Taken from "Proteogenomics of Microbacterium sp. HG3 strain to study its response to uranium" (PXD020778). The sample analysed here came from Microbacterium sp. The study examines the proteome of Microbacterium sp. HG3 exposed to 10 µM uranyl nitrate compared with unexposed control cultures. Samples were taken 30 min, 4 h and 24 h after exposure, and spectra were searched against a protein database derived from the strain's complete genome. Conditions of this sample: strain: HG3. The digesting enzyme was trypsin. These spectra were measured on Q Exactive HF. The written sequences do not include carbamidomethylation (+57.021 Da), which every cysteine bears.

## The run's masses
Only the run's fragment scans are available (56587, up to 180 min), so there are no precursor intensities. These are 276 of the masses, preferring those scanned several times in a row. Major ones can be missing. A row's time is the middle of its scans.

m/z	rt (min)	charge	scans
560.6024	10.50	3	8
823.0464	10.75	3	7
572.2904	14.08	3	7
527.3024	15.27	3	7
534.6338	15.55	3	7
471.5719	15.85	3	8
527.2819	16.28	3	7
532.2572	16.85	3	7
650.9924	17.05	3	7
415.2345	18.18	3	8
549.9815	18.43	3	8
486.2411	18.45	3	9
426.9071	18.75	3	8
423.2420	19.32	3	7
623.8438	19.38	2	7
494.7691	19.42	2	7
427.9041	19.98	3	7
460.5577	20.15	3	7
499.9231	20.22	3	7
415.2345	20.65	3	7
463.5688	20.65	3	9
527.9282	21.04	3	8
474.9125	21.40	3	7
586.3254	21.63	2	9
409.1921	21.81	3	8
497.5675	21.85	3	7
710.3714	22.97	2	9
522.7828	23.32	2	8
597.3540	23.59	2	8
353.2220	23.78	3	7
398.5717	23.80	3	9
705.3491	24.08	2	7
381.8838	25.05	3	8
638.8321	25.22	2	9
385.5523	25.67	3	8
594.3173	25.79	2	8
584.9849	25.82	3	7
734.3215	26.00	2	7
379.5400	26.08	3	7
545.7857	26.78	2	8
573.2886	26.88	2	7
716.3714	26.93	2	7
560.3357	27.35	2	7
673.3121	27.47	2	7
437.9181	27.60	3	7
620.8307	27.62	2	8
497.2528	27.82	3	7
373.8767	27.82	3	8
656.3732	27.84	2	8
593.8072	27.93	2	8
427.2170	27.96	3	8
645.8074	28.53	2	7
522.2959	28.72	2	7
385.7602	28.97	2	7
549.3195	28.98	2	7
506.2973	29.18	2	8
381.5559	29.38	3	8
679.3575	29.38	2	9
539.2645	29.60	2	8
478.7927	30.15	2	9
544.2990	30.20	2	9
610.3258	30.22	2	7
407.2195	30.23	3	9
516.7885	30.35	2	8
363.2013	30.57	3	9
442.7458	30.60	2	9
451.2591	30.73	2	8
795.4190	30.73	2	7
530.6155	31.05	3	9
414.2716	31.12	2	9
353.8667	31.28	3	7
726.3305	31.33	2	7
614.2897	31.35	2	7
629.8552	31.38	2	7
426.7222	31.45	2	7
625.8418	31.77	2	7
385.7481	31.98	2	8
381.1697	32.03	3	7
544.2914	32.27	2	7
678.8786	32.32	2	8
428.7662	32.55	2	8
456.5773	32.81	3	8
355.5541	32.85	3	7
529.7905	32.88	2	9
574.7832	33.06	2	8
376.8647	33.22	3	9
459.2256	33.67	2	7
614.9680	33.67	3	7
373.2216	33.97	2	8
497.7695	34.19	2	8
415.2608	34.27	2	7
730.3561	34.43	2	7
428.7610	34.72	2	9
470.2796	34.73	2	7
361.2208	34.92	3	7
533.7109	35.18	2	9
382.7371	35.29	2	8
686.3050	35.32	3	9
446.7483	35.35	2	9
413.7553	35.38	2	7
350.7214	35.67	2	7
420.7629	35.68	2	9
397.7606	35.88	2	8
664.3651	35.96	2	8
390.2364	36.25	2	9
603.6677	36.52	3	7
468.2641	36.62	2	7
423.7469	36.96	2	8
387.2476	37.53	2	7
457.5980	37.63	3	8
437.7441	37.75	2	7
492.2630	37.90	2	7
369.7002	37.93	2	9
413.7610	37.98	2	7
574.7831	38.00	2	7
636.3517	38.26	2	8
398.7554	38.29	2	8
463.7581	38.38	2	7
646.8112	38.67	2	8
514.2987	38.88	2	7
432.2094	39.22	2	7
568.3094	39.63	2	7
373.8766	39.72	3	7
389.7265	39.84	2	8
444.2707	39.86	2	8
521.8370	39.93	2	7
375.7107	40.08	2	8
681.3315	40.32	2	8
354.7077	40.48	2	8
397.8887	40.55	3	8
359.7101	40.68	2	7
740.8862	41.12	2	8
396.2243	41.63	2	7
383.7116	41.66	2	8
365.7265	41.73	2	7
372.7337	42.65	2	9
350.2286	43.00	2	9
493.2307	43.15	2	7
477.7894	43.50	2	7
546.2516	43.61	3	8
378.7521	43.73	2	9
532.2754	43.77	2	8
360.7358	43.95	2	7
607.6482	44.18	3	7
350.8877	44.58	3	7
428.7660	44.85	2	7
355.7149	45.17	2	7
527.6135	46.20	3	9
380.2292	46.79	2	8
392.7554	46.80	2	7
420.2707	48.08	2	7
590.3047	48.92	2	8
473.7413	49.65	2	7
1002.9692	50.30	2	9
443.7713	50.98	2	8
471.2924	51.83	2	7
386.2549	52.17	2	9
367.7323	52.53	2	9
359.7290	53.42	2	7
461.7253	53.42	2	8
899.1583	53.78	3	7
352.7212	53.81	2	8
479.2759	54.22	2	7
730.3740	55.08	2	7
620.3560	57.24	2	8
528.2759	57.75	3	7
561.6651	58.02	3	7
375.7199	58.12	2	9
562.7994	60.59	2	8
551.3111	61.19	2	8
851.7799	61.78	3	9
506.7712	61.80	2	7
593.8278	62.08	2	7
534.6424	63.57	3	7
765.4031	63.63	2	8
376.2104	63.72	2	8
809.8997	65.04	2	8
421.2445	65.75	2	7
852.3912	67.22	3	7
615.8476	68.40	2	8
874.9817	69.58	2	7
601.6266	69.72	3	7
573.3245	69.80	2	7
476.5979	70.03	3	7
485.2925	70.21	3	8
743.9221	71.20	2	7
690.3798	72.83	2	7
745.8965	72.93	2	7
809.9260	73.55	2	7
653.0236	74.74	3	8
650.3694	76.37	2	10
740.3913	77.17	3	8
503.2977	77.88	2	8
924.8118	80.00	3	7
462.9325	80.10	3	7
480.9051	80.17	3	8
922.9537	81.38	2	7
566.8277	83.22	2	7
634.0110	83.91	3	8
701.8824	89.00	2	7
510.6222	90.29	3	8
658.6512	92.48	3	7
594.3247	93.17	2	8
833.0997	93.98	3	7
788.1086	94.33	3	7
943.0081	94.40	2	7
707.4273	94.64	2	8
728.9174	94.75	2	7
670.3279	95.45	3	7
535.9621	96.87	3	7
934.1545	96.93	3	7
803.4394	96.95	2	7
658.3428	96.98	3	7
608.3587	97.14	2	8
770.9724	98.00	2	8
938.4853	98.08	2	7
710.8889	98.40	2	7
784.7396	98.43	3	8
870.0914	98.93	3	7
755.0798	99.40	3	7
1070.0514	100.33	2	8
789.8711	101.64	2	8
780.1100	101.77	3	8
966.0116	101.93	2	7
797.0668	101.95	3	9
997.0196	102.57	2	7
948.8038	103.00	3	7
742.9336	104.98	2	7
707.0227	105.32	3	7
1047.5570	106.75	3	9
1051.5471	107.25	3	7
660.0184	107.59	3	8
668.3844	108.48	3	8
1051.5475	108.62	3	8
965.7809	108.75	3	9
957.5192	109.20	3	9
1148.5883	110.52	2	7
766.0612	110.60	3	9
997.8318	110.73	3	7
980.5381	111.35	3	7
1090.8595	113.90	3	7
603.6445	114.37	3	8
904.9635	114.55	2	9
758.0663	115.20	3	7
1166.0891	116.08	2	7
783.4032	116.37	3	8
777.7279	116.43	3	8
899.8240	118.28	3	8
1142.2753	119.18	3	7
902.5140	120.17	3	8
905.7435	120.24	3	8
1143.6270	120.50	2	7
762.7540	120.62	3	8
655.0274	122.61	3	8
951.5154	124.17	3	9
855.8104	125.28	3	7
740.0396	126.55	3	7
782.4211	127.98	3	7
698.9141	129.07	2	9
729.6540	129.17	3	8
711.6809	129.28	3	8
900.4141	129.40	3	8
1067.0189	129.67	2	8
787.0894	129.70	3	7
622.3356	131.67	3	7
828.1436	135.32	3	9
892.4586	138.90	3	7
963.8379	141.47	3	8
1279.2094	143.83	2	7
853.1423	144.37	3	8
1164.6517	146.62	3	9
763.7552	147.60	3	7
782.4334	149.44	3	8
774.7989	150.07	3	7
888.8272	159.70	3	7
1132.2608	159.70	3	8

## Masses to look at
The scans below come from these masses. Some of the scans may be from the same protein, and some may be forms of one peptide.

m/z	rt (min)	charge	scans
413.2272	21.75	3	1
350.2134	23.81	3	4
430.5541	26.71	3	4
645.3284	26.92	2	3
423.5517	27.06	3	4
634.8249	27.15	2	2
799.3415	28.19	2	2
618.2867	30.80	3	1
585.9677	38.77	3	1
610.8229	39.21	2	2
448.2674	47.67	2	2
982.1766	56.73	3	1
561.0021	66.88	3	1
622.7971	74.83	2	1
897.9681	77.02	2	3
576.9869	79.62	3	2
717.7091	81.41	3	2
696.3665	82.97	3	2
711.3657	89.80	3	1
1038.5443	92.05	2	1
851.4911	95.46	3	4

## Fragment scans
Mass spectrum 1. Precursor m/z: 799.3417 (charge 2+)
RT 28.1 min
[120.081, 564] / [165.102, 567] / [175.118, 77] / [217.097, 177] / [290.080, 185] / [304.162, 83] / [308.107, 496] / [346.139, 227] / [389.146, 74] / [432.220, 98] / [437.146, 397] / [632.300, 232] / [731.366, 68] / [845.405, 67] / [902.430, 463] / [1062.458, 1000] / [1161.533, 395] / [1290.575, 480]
Peptide: FCEVCGNVAEQER 0.99
Fragment annotation: immonium F = 120.081, y1 = 175.118, internal CE = 290.080, y2 = 304.162, b2 = 308.107, internal CEV = 389.146, y3 = 432.220, b3 = 437.146, y5 = 632.300, y6 = 731.366, y7 = 845.405, y8 = 902.430, y9 = 1062.458, y10 = 1161.533, y11 = 1290.575

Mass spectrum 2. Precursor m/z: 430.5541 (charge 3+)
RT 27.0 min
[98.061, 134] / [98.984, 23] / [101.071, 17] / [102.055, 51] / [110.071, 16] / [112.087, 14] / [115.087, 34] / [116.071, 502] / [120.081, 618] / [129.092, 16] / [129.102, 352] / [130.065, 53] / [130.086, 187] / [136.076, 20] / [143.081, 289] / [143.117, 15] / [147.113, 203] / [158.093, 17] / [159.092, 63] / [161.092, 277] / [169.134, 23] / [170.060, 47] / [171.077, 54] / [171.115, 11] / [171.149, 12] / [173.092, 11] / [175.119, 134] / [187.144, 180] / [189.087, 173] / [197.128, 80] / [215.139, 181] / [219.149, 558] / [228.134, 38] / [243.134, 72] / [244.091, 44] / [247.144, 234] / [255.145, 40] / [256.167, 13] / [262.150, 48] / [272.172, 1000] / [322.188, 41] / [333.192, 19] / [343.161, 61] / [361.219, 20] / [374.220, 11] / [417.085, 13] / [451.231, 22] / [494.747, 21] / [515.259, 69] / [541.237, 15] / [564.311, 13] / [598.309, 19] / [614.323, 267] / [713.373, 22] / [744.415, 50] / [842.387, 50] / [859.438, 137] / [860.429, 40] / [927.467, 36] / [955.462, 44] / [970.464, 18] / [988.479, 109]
Peptide: STLEDGRTPWK 0.99
Fragment annotation: immonium E = 102.055, immonium R-NH3 = 112.087, y1-H2O = 129.102, y1-NH3 = 130.086, y1 = 147.113, immonium W = 159.092, a2 = 161.092, b2-H2O = 171.077, b2 = 189.087, y2 = 333.192, y8^2 = 494.747, y6 = 744.415, y7 = 859.438, y8 = 988.479

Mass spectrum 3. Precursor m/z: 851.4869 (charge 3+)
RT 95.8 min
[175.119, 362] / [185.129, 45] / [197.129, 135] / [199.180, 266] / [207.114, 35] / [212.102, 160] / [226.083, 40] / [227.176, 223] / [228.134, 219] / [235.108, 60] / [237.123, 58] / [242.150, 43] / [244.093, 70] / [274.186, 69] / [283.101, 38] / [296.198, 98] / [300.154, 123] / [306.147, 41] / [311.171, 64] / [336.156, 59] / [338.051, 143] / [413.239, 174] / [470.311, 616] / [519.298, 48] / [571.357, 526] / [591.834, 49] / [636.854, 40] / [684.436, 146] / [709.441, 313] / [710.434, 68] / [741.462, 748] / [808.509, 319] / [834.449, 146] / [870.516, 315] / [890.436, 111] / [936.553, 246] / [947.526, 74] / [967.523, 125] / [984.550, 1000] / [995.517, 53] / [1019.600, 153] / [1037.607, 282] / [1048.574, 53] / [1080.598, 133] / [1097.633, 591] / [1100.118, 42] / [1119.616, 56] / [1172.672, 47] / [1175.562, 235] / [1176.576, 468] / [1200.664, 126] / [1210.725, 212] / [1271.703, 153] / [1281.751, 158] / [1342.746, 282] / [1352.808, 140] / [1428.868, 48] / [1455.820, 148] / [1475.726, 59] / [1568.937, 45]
Peptide: TGVRPVVVQTYAALLNEGITPVVR 0.99
Fragment annotation: y1 = 175.119, internal AL = 185.129, internal PV = 197.129, internal LL-CO = 199.180, internal YA-CO = 207.114, internal NE-H2O = 226.083, internal LL = 227.176, internal VQ = 228.134, internal YA = 235.108, internal NE = 244.093, y2 = 274.186, internal PVV = 296.198, internal EGI = 300.154, internal YAA = 306.147, internal TYA = 336.156, y4 = 470.311, y5 = 571.357, b11-H2O^2 = 591.834, y6 = 684.436, b7 = 709.441, y7 = 741.462, b8 = 808.509, y8 = 870.516, b9 = 936.553, y9-NH3 = 967.523, y9 = 984.550, b10-H2O = 1019.600, b10 = 1037.607, y10-NH3 = 1080.598, y10 = 1097.633, b11 = 1200.664, y11 = 1210.725, b12 = 1271.703, y12 = 1281.751, b13 = 1342.746, y13 = 1352.808, b14 = 1455.820, b15 = 1568.937

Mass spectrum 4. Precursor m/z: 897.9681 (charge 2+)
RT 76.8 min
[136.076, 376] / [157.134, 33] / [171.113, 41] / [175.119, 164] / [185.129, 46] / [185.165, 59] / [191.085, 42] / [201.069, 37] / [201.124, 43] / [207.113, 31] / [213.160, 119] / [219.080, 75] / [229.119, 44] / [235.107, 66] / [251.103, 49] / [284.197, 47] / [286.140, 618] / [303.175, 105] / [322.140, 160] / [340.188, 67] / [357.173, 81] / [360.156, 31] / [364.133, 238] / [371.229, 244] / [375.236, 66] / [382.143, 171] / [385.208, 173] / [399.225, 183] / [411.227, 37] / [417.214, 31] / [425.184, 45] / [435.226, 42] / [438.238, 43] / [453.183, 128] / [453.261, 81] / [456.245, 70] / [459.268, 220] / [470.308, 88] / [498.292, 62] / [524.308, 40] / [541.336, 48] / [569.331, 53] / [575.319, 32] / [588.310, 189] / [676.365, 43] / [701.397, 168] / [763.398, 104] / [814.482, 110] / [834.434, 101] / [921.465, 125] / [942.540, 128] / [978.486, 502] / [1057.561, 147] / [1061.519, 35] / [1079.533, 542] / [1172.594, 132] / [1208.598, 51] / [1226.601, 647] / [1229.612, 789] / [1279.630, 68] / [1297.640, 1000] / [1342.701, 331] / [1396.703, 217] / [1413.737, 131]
Peptide: LGDLVAFTGSASTAESLR 0.99
Fragment annotation: b2 = 171.113, y1 = 175.119, internal LV-CO = 185.165, internal SL = 201.124, internal LV = 213.160, internal DL = 229.119, internal LVA = 284.197, b3 = 286.140, a4 = 371.229, y3 = 375.236, internal GDLV = 385.208, b4 = 399.225, b5 = 498.292, a6 = 541.336, b6 = 569.331, y5 = 575.319, y6 = 676.365, y7 = 763.398, y8 = 834.434, y9 = 921.465, y10 = 978.486, y11-H2O = 1061.519, y11 = 1079.533, y12-H2O = 1208.598, y12 = 1226.601, y13-H2O = 1279.630, y13 = 1297.640, y14 = 1396.703
Another precursor seems to contribute: MSYALGDDQLLEGVQR, 2+, precursor 897.94. Ions: b2 = 219.080, b3 = 382.143, b4 = 453.183, y4 = 459.268, y5 = 588.310, y6 = 701.397, y7 = 814.482, y8 = 942.540, y9 = 1057.561, y10 = 1172.594, y11 = 1229.612, y12 = 1342.701, y13 = 1413.737

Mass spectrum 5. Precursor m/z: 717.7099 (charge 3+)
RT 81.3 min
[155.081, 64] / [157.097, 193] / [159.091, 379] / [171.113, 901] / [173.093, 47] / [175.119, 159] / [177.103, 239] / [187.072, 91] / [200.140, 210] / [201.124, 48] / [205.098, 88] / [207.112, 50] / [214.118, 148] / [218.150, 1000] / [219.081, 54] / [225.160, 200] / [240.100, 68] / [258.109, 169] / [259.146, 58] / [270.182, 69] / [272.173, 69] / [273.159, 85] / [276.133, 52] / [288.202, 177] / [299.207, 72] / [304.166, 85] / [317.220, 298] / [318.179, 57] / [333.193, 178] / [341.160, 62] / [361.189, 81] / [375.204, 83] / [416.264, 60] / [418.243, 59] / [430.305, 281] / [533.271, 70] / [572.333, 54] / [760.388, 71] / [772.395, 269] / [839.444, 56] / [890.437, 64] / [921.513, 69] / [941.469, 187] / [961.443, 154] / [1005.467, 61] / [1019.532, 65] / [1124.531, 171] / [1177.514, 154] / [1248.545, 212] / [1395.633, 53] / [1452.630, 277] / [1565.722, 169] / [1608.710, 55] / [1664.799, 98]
Peptide: IGVGFAGDLRDEGFATDIVAK 0.90
Fragment annotation: b2 = 171.113, y2-H2O = 200.140, y2-NH3 = 201.124, internal GVG = 214.118, y2 = 218.150, b3 = 270.182, y3-H2O = 299.207, internal VGF = 304.166, y3 = 317.220, internal GVGF = 361.189, internal VGFA = 375.204, y4 = 430.305, y9 = 921.513, y18^2 = 941.469, y20^2 = 1019.532

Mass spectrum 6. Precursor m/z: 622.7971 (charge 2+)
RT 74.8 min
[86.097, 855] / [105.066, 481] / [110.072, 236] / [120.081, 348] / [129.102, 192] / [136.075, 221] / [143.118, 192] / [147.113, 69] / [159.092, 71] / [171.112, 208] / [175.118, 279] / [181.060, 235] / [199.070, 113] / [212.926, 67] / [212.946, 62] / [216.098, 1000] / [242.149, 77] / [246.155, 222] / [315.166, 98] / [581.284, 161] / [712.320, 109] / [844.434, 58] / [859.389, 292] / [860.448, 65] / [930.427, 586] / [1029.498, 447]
Peptide: SQVAFMGYWR 0.99
Fragment annotation: immonium F = 120.081, immonium Y = 136.075, internal VA-CO = 143.118, immonium W = 159.092, internal VA = 171.112, y1 = 175.118, b2-NH3 = 199.070, b2 = 216.098, b3 = 315.166, y4 = 581.284, y5 = 712.320, y6 = 859.389, y7 = 930.427, y8 = 1029.498

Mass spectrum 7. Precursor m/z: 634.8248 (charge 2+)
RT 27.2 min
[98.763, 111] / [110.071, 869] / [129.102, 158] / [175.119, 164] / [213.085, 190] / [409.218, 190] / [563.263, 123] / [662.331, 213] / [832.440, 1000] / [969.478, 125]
Peptide: LADHGLVEMQR 0.99
Fragment annotation: immonium H = 110.071, y1 = 175.119, b8-H2O^2 = 409.218, y4 = 563.263, y5 = 662.331, y7 = 832.440, y8 = 969.478

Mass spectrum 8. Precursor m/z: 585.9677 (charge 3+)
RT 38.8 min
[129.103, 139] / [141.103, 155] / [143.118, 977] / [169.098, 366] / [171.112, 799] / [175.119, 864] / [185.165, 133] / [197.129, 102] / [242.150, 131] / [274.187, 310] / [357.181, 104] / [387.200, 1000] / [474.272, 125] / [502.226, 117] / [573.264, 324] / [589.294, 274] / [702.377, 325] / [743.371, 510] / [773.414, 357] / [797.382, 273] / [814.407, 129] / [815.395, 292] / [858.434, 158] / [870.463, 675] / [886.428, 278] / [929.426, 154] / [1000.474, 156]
Peptide: ARELEESAPALDAEVR 0.99
Fragment annotation: internal AP-CO = 141.103, internal AP = 169.098, y1 = 175.119, y2 = 274.187, y4 = 474.272, y5 = 589.294, y6 = 702.377, y7 = 773.414, b7-H2O = 797.382, b7 = 815.395, a8 = 858.434, y8 = 870.463, b8 = 886.428
Another precursor seems to contribute: GLADAGLADPDR, 2+, precursor 585.79. Ions: b2 = 171.112, b3 = 242.150, y3 = 387.200, y4 = 502.226, y5 = 573.264, y7 = 743.371, y8 = 814.407, y9 = 929.426, y10 = 1000.474

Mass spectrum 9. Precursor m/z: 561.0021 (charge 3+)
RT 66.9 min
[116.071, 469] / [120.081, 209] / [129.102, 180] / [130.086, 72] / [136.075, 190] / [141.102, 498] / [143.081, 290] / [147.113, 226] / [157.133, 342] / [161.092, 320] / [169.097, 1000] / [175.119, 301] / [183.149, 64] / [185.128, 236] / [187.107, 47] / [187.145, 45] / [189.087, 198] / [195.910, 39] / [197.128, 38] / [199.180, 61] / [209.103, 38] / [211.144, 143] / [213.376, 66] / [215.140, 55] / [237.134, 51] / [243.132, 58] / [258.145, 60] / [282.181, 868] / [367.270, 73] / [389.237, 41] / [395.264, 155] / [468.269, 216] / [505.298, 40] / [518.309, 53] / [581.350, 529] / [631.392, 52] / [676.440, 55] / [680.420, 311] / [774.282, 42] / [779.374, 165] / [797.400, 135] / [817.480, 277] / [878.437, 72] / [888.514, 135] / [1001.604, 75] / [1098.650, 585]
Peptide: STPALLPLAHVIGVHR 0.98
Fragment annotation: a2 = 161.092, y1 = 175.119, b2 = 189.087, a3 = 258.145, internal PAL = 282.181, internal PALL = 395.264, y4 = 468.269, internal PLAHV = 518.309, y5 = 581.350, internal PLAHVI = 631.392, y6 = 680.420, y7 = 817.480, y8 = 888.514, y9 = 1001.604, y10 = 1098.650

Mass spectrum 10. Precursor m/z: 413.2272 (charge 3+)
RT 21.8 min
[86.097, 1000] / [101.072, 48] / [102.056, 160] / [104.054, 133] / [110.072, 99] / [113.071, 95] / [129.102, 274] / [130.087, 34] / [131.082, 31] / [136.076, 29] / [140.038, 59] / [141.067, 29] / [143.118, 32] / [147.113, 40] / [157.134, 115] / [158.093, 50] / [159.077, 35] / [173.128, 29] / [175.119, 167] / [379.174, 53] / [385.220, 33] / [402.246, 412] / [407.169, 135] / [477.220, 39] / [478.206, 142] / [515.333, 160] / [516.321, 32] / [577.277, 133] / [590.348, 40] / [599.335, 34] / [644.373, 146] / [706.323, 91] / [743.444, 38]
Peptide: QSAHAVEIGGIR 0.90
Fragment annotation: immonium L/I = 86.097, a1 = 101.072, immonium E = 102.056, immonium H = 110.072, internal SA-CO = 131.082, internal SA-H2O = 141.067, y1-NH3 = 158.093, internal SA = 159.077, y1 = 175.119, y4-NH3 = 385.220, y4 = 402.246, b4-NH3 = 407.169, b5-H2O = 477.220, b5-NH3 = 478.206, y5 = 515.333, b6-NH3 = 577.277, y6 = 644.373, b7-NH3 = 706.323, y7 = 743.444

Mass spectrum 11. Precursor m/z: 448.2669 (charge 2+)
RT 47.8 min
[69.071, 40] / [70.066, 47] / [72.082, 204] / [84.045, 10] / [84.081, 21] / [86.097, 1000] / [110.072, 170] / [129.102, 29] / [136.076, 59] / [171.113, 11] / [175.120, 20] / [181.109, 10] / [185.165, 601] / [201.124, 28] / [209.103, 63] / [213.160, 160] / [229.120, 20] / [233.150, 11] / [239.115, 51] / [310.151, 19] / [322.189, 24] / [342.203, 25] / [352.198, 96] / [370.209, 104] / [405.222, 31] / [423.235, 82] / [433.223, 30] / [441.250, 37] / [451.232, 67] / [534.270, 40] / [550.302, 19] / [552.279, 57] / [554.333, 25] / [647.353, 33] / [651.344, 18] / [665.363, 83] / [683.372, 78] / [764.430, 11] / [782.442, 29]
Peptide: IVELAHTI 0.99
Fragment annotation: immonium V = 72.082, immonium E-H2O = 84.045, immonium L/I = 86.097, immonium H = 110.072, internal AH-CO = 181.109, a2 = 185.165, internal VE-CO = 201.124, internal AH = 209.103, b2 = 213.160, internal VE = 229.120, y2 = 233.150, internal HT = 239.115, internal AHT = 310.151, internal LAH = 322.189, b3 = 342.203, y3-H2O = 352.198, y3 = 370.209, y4-H2O = 423.235, y4 = 441.250, internal ELAH = 451.232, y5 = 554.333, y6-H2O = 665.363, y6 = 683.372, b7 = 764.430, y7 = 782.442

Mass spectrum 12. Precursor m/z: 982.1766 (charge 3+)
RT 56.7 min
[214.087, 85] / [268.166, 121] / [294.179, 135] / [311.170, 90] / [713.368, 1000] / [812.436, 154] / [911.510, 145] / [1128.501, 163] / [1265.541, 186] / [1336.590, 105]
Peptide: VGTATANGGELTLSGDKGAAYVVVPQGGAQR 0.60 or another sequence or form 0.40
Fragment annotation: b4-H2O = 311.170, y7 = 713.368, y8 = 812.436, y9 = 911.510

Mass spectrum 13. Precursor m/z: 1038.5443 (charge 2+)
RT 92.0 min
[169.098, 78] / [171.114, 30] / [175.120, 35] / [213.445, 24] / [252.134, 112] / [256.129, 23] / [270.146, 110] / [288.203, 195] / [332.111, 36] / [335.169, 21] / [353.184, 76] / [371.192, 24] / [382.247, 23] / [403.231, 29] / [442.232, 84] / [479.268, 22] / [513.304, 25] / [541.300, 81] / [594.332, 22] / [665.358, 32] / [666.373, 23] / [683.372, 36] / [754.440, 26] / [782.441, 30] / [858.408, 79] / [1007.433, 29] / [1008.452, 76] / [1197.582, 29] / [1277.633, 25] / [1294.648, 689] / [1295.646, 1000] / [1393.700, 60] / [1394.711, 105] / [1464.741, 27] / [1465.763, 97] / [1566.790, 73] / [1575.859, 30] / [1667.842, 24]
Peptide: LGAPATTAVPPLEGWPDDLR 0.90
Fragment annotation: b2 = 171.114, y1 = 175.120, internal PAT-H2O = 252.134, internal PAT = 270.146, y2 = 288.203, internal PATT = 371.192, y3 = 403.231, internal PATTA = 442.232, internal PATTAV = 541.300, b7-H2O = 594.332, b8-H2O = 665.358, b8 = 683.372, b9 = 782.441, y7 = 858.408, y10 = 1197.582, y11-NH3 = 1277.633, y11 = 1294.648, y11+i = 1295.646, y12 = 1393.700, y13 = 1464.741

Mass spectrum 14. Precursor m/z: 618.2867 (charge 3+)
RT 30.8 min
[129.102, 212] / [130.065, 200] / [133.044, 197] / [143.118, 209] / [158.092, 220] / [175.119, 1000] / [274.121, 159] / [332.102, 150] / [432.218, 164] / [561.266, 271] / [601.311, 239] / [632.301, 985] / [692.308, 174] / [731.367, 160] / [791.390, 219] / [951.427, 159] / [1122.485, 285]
Against scan 1, the neutral mass is about 255.17 Da heavier. The peaks in common include that scan's y1, y3, y5 and y6. Moved by the same mass: that scan's b3 to 692.308 (b5 here).
Peptide: VRFCEVCGNVAEQER 0.99
Fragment annotation: immonium C(cam) = 133.044, y1-NH3 = 158.092, y1 = 175.119, internal CGN = 332.102, y3 = 432.218, y4 = 561.266, y5 = 632.301, b5 = 692.308, y6 = 731.367, b6 = 791.390, b7 = 951.427, b9 = 1122.485

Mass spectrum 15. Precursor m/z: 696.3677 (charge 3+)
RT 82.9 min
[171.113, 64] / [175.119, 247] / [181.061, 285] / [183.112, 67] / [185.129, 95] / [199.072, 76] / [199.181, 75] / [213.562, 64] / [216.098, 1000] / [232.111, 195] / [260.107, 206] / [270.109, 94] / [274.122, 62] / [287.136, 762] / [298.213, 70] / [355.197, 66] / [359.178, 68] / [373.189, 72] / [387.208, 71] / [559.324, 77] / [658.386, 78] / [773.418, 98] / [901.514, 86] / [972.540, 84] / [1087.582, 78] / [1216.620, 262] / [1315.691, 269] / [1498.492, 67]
Peptide: SQALICVVEDAKDVAAIER 0.99
Fragment annotation: internal VA = 171.113, y1 = 175.119, internal AL = 185.129, b2-NH3 = 199.072, b2 = 216.098, internal CV-CO = 232.111, internal CV = 260.107, b3-NH3 = 270.109, internal IC = 274.122, b3 = 287.136, internal ALI = 298.213, internal CVV = 359.178, internal ICV = 373.189, y7^2 = 387.208, y5 = 559.324, y6 = 658.386, y7 = 773.418, y8 = 901.514, y9 = 972.540, y10 = 1087.582, y11 = 1216.620, y12 = 1315.691

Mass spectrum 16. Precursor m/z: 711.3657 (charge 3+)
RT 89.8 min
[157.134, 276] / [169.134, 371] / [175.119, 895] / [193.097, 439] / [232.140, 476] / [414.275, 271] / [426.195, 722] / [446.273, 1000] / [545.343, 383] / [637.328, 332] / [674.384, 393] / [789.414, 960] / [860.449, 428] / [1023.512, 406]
Peptide: LASGLPVGGDLEYADEVTLGR 0.90
Fragment annotation: a2 = 157.134, y1 = 175.119, y2 = 232.140, y4 = 446.273, y5 = 545.343, y6 = 674.384, y7 = 789.414, y8 = 860.449, y9 = 1023.512

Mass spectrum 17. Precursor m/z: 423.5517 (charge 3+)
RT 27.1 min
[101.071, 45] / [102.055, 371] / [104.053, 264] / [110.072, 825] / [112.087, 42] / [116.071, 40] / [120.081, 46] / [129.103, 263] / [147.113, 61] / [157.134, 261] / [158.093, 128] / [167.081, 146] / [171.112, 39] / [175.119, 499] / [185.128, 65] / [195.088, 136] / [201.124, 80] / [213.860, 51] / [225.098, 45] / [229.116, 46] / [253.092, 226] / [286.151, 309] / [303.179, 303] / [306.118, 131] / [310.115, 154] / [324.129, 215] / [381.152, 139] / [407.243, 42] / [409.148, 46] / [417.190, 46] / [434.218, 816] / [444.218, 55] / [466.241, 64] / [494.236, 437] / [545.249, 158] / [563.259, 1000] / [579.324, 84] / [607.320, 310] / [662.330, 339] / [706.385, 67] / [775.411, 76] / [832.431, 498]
The same neutral mass as scan 7, at another charge and at about the same time. Recurring here: scan 7's y1, y4, y5 and y7.
Peptide: LADHGLVEMQR 0.99
Fragment annotation: immonium Q = 101.071, immonium E = 102.055, immonium M = 104.053, immonium H = 110.072, immonium R-NH3 = 112.087, a2 = 157.134, y1-NH3 = 158.093, internal GL = 171.112, y1 = 175.119, b2 = 185.128, internal HG = 195.088, internal VE-CO = 201.124, internal DH-CO = 225.098, internal VE = 229.116, internal DH = 253.092, y2-NH3 = 286.151, y2 = 303.179, internal DHG = 310.115, internal ADH = 324.129, internal ADHG = 381.152, internal HGLV = 407.243, y3-NH3 = 417.190, y3 = 434.218, a5 = 466.241, b5 = 494.236, y4-H2O = 545.249, y4 = 563.259, a6 = 579.324, b6 = 607.320, y5 = 662.330, b7 = 706.385, y6 = 775.411, y7 = 832.431

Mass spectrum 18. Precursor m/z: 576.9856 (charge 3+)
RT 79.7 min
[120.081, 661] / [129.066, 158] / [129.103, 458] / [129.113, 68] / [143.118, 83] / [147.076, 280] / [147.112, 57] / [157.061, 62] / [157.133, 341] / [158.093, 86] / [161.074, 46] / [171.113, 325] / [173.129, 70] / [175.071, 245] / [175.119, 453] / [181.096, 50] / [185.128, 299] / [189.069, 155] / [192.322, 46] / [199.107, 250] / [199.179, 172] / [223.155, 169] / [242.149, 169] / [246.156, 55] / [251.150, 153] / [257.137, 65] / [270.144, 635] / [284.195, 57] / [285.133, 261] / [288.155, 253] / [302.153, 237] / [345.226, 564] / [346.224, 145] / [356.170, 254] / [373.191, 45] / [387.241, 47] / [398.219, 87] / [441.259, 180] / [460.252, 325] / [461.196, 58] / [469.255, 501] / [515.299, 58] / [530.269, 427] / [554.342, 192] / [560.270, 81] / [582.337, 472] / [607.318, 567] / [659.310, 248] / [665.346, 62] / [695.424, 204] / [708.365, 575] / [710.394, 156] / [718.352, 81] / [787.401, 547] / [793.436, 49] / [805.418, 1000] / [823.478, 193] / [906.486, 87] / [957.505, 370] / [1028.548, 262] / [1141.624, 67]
Peptide: IAFHILQTPTFDVAR 0.99
Fragment annotation: immonium F = 120.081, immonium R = 129.113, internal VA-CO = 143.118, a2 = 157.133, y1-NH3 = 158.093, internal VA = 171.113, y1 = 175.119, internal TP-H2O = 181.096, b2 = 185.128, internal TP = 199.107, internal HI-CO = 223.155, internal LQ = 242.149, y2 = 246.156, internal HI = 251.150, internal FH = 285.133, y3 = 345.226, internal AFH = 356.170, internal FHI = 398.219, a4 = 441.259, y4 = 460.252, b4 = 469.255, a5 = 554.342, internal PTFDV = 560.270, b5 = 582.337, y5 = 607.318, b6 = 695.424, y6 = 708.365, y7-H2O = 787.401, y7 = 805.418, b7 = 823.478

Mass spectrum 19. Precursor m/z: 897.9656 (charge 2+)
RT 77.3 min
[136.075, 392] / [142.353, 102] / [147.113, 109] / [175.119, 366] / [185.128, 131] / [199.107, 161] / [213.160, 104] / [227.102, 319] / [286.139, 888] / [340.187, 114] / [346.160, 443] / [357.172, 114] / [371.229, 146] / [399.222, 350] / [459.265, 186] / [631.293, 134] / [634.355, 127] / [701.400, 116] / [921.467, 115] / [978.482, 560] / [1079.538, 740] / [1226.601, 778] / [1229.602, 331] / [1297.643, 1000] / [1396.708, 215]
Same precursor as scan 4 and at about the same time. Recurring here: that scan's b4, y1, y9, y10, y11, y12, y13 and y14.
Peptide: LGDLVAFTGSASTAESLR 0.90
Fragment annotation: y1 = 175.119, internal LV = 213.160, b3 = 286.139, a4 = 371.229, b4 = 399.222, y9 = 921.467, y10 = 978.482, y11 = 1079.538, y12 = 1226.601, y13 = 1297.643, y14 = 1396.708

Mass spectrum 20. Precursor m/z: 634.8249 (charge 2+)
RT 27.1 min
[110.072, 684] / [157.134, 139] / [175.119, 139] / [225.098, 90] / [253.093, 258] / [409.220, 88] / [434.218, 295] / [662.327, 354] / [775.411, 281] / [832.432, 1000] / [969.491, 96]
The same precursor as scan 7 and at about the same time. Recurring here: scan 7's y1, y5, y7 and y8.
Peptide: LADHGLVEMQR 0.99
Fragment annotation: immonium H = 110.072, a2 = 157.134, y1 = 175.119, internal DH-CO = 225.098, internal DH = 253.093, y3 = 434.218, y5 = 662.327, y6 = 775.411, y7 = 832.432, y8 = 969.491

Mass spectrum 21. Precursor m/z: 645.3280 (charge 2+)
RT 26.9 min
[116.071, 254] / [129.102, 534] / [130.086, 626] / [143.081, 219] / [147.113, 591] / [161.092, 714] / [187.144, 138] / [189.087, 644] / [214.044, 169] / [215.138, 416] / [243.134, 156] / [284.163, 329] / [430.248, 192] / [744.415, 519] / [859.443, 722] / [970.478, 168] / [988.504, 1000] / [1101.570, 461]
Same neutral mass as scan 2, in a different charge state and at about the same time. The peaks in common include scan 2's b2, y1, y6 and y7.
Peptide: STLEDGRTPWK 0.99
Fragment annotation: y1-H2O = 129.102, y1-NH3 = 130.086, y1 = 147.113, a2 = 161.092, internal TL-CO = 187.144, b2 = 189.087, internal TL = 215.138, internal LE = 243.134, b3-H2O = 284.163, y3 = 430.248, y6 = 744.415, y7 = 859.443, y8-H2O = 970.478, y9 = 1101.570

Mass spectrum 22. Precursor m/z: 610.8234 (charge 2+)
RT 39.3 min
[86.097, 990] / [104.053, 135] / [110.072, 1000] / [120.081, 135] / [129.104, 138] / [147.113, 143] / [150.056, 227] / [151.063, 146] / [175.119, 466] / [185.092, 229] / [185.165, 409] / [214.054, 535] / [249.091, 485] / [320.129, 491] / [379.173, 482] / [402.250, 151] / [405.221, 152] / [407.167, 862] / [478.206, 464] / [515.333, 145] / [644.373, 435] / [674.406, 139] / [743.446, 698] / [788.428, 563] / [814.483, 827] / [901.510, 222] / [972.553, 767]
Against scan 10, this peptide measures about 17.03 Da lighter. Shared peaks include scan 10's y1, y4, y5, y6 and y7.
Peptide: [Gln->pyro-Glu]-QSAHAVEIGGIR 0.99
Fragment annotation: immonium L/I = 86.097, immonium H = 110.072, y1 = 175.119, a4 = 379.173, y4 = 402.250, b4 = 407.167, b5 = 478.206, y5 = 515.333, y6 = 644.373, y7 = 743.446, y8 = 814.483

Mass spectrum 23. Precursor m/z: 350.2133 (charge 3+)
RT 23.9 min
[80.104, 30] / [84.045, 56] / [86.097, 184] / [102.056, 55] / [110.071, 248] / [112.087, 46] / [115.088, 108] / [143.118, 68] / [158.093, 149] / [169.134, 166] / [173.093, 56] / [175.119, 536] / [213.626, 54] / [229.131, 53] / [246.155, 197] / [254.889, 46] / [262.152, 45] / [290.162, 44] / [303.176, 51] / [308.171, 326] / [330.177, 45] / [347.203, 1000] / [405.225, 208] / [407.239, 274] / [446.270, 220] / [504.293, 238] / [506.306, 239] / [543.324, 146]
Peptide: GIHVVPVTAR 0.99
Fragment annotation: immonium L/I = 86.097, immonium H = 110.071, immonium R-NH3 = 112.087, a2 = 143.118, y1-NH3 = 158.093, internal TA = 173.093, y1 = 175.119, y2-NH3 = 229.131, y2 = 246.155, b3-H2O = 290.162, b3 = 308.171, y3-NH3 = 330.177, y3 = 347.203, b4 = 407.239, y4 = 446.270, b5 = 506.306, y5 = 543.324

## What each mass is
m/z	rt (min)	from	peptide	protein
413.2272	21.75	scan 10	QSAHAVEIGGIR	Hydantoinase/oxoprolinase family protein (A0AAD3X1Y2)
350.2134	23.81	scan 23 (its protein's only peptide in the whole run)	GIHVVPVTAR	Cof-type HAD-IIB family hydrolase (A0ACD4B626) (rests on one peptide)
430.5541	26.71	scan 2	STLEDGRTPWK	-
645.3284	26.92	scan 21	STLEDGRTPWK	-
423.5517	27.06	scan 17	LADHGLVEMQR	GntR family transcriptional regulator (A0ACD4B805)
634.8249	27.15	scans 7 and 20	LADHGLVEMQR	GntR family transcriptional regulator (A0ACD4B805)
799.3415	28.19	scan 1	FCEVCGNVAEQER	recR
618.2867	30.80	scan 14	VRFCEVCGNVAEQER	recR
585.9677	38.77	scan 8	ARELEESAPALDAEVR	-
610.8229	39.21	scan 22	[Gln->pyro-Glu]-QSAHAVEIGGIR	Hydantoinase/oxoprolinase family protein (A0AAD3X1Y2)
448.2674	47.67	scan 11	IVELAHTI	hemE
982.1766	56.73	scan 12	VGTATANGGELTLSGDKGAAYVVVPQGGAQR (uncertain)	-
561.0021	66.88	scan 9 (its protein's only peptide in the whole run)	STPALLPLAHVIGVHR	moaC (rests on one peptide)
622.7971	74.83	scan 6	SQVAFMGYWR	-
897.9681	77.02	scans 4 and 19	LGDLVAFTGSASTAESLR	-
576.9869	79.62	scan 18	IAFHILQTPTFDVAR	recR
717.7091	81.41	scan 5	IGVGFAGDLRDEGFATDIVAK	-
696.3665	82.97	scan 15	SQALICVVEDAKDVAAIER	recR
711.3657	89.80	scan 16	LASGLPVGGDLEYADEVTLGR	recR
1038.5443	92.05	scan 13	LGAPATTAVPPLEGWPDDLR	Hydantoinase/oxoprolinase family protein (A0AAD3X1Y2)
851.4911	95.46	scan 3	TGVRPVVVQTYAALLNEGITPVVR	-

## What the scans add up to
- Scans 1, 14, 15, 16 and 18: 5 peptides of Recombination mediator RecR (recR, A0ACD4B3I4, Microbacterium maritypicum). These scans cover residues 27-41, 53-67, 77-95 and 169-189 of its 197 residues.
- Scans 10, 13 and 22: 2 peptides of Hydantoinase/oxoprolinase family protein (F6W70_11220, A0AAD3X1Y2, Microbacterium maritypicum). These scans cover residues 89-108 and 293-304 of its 516 residues.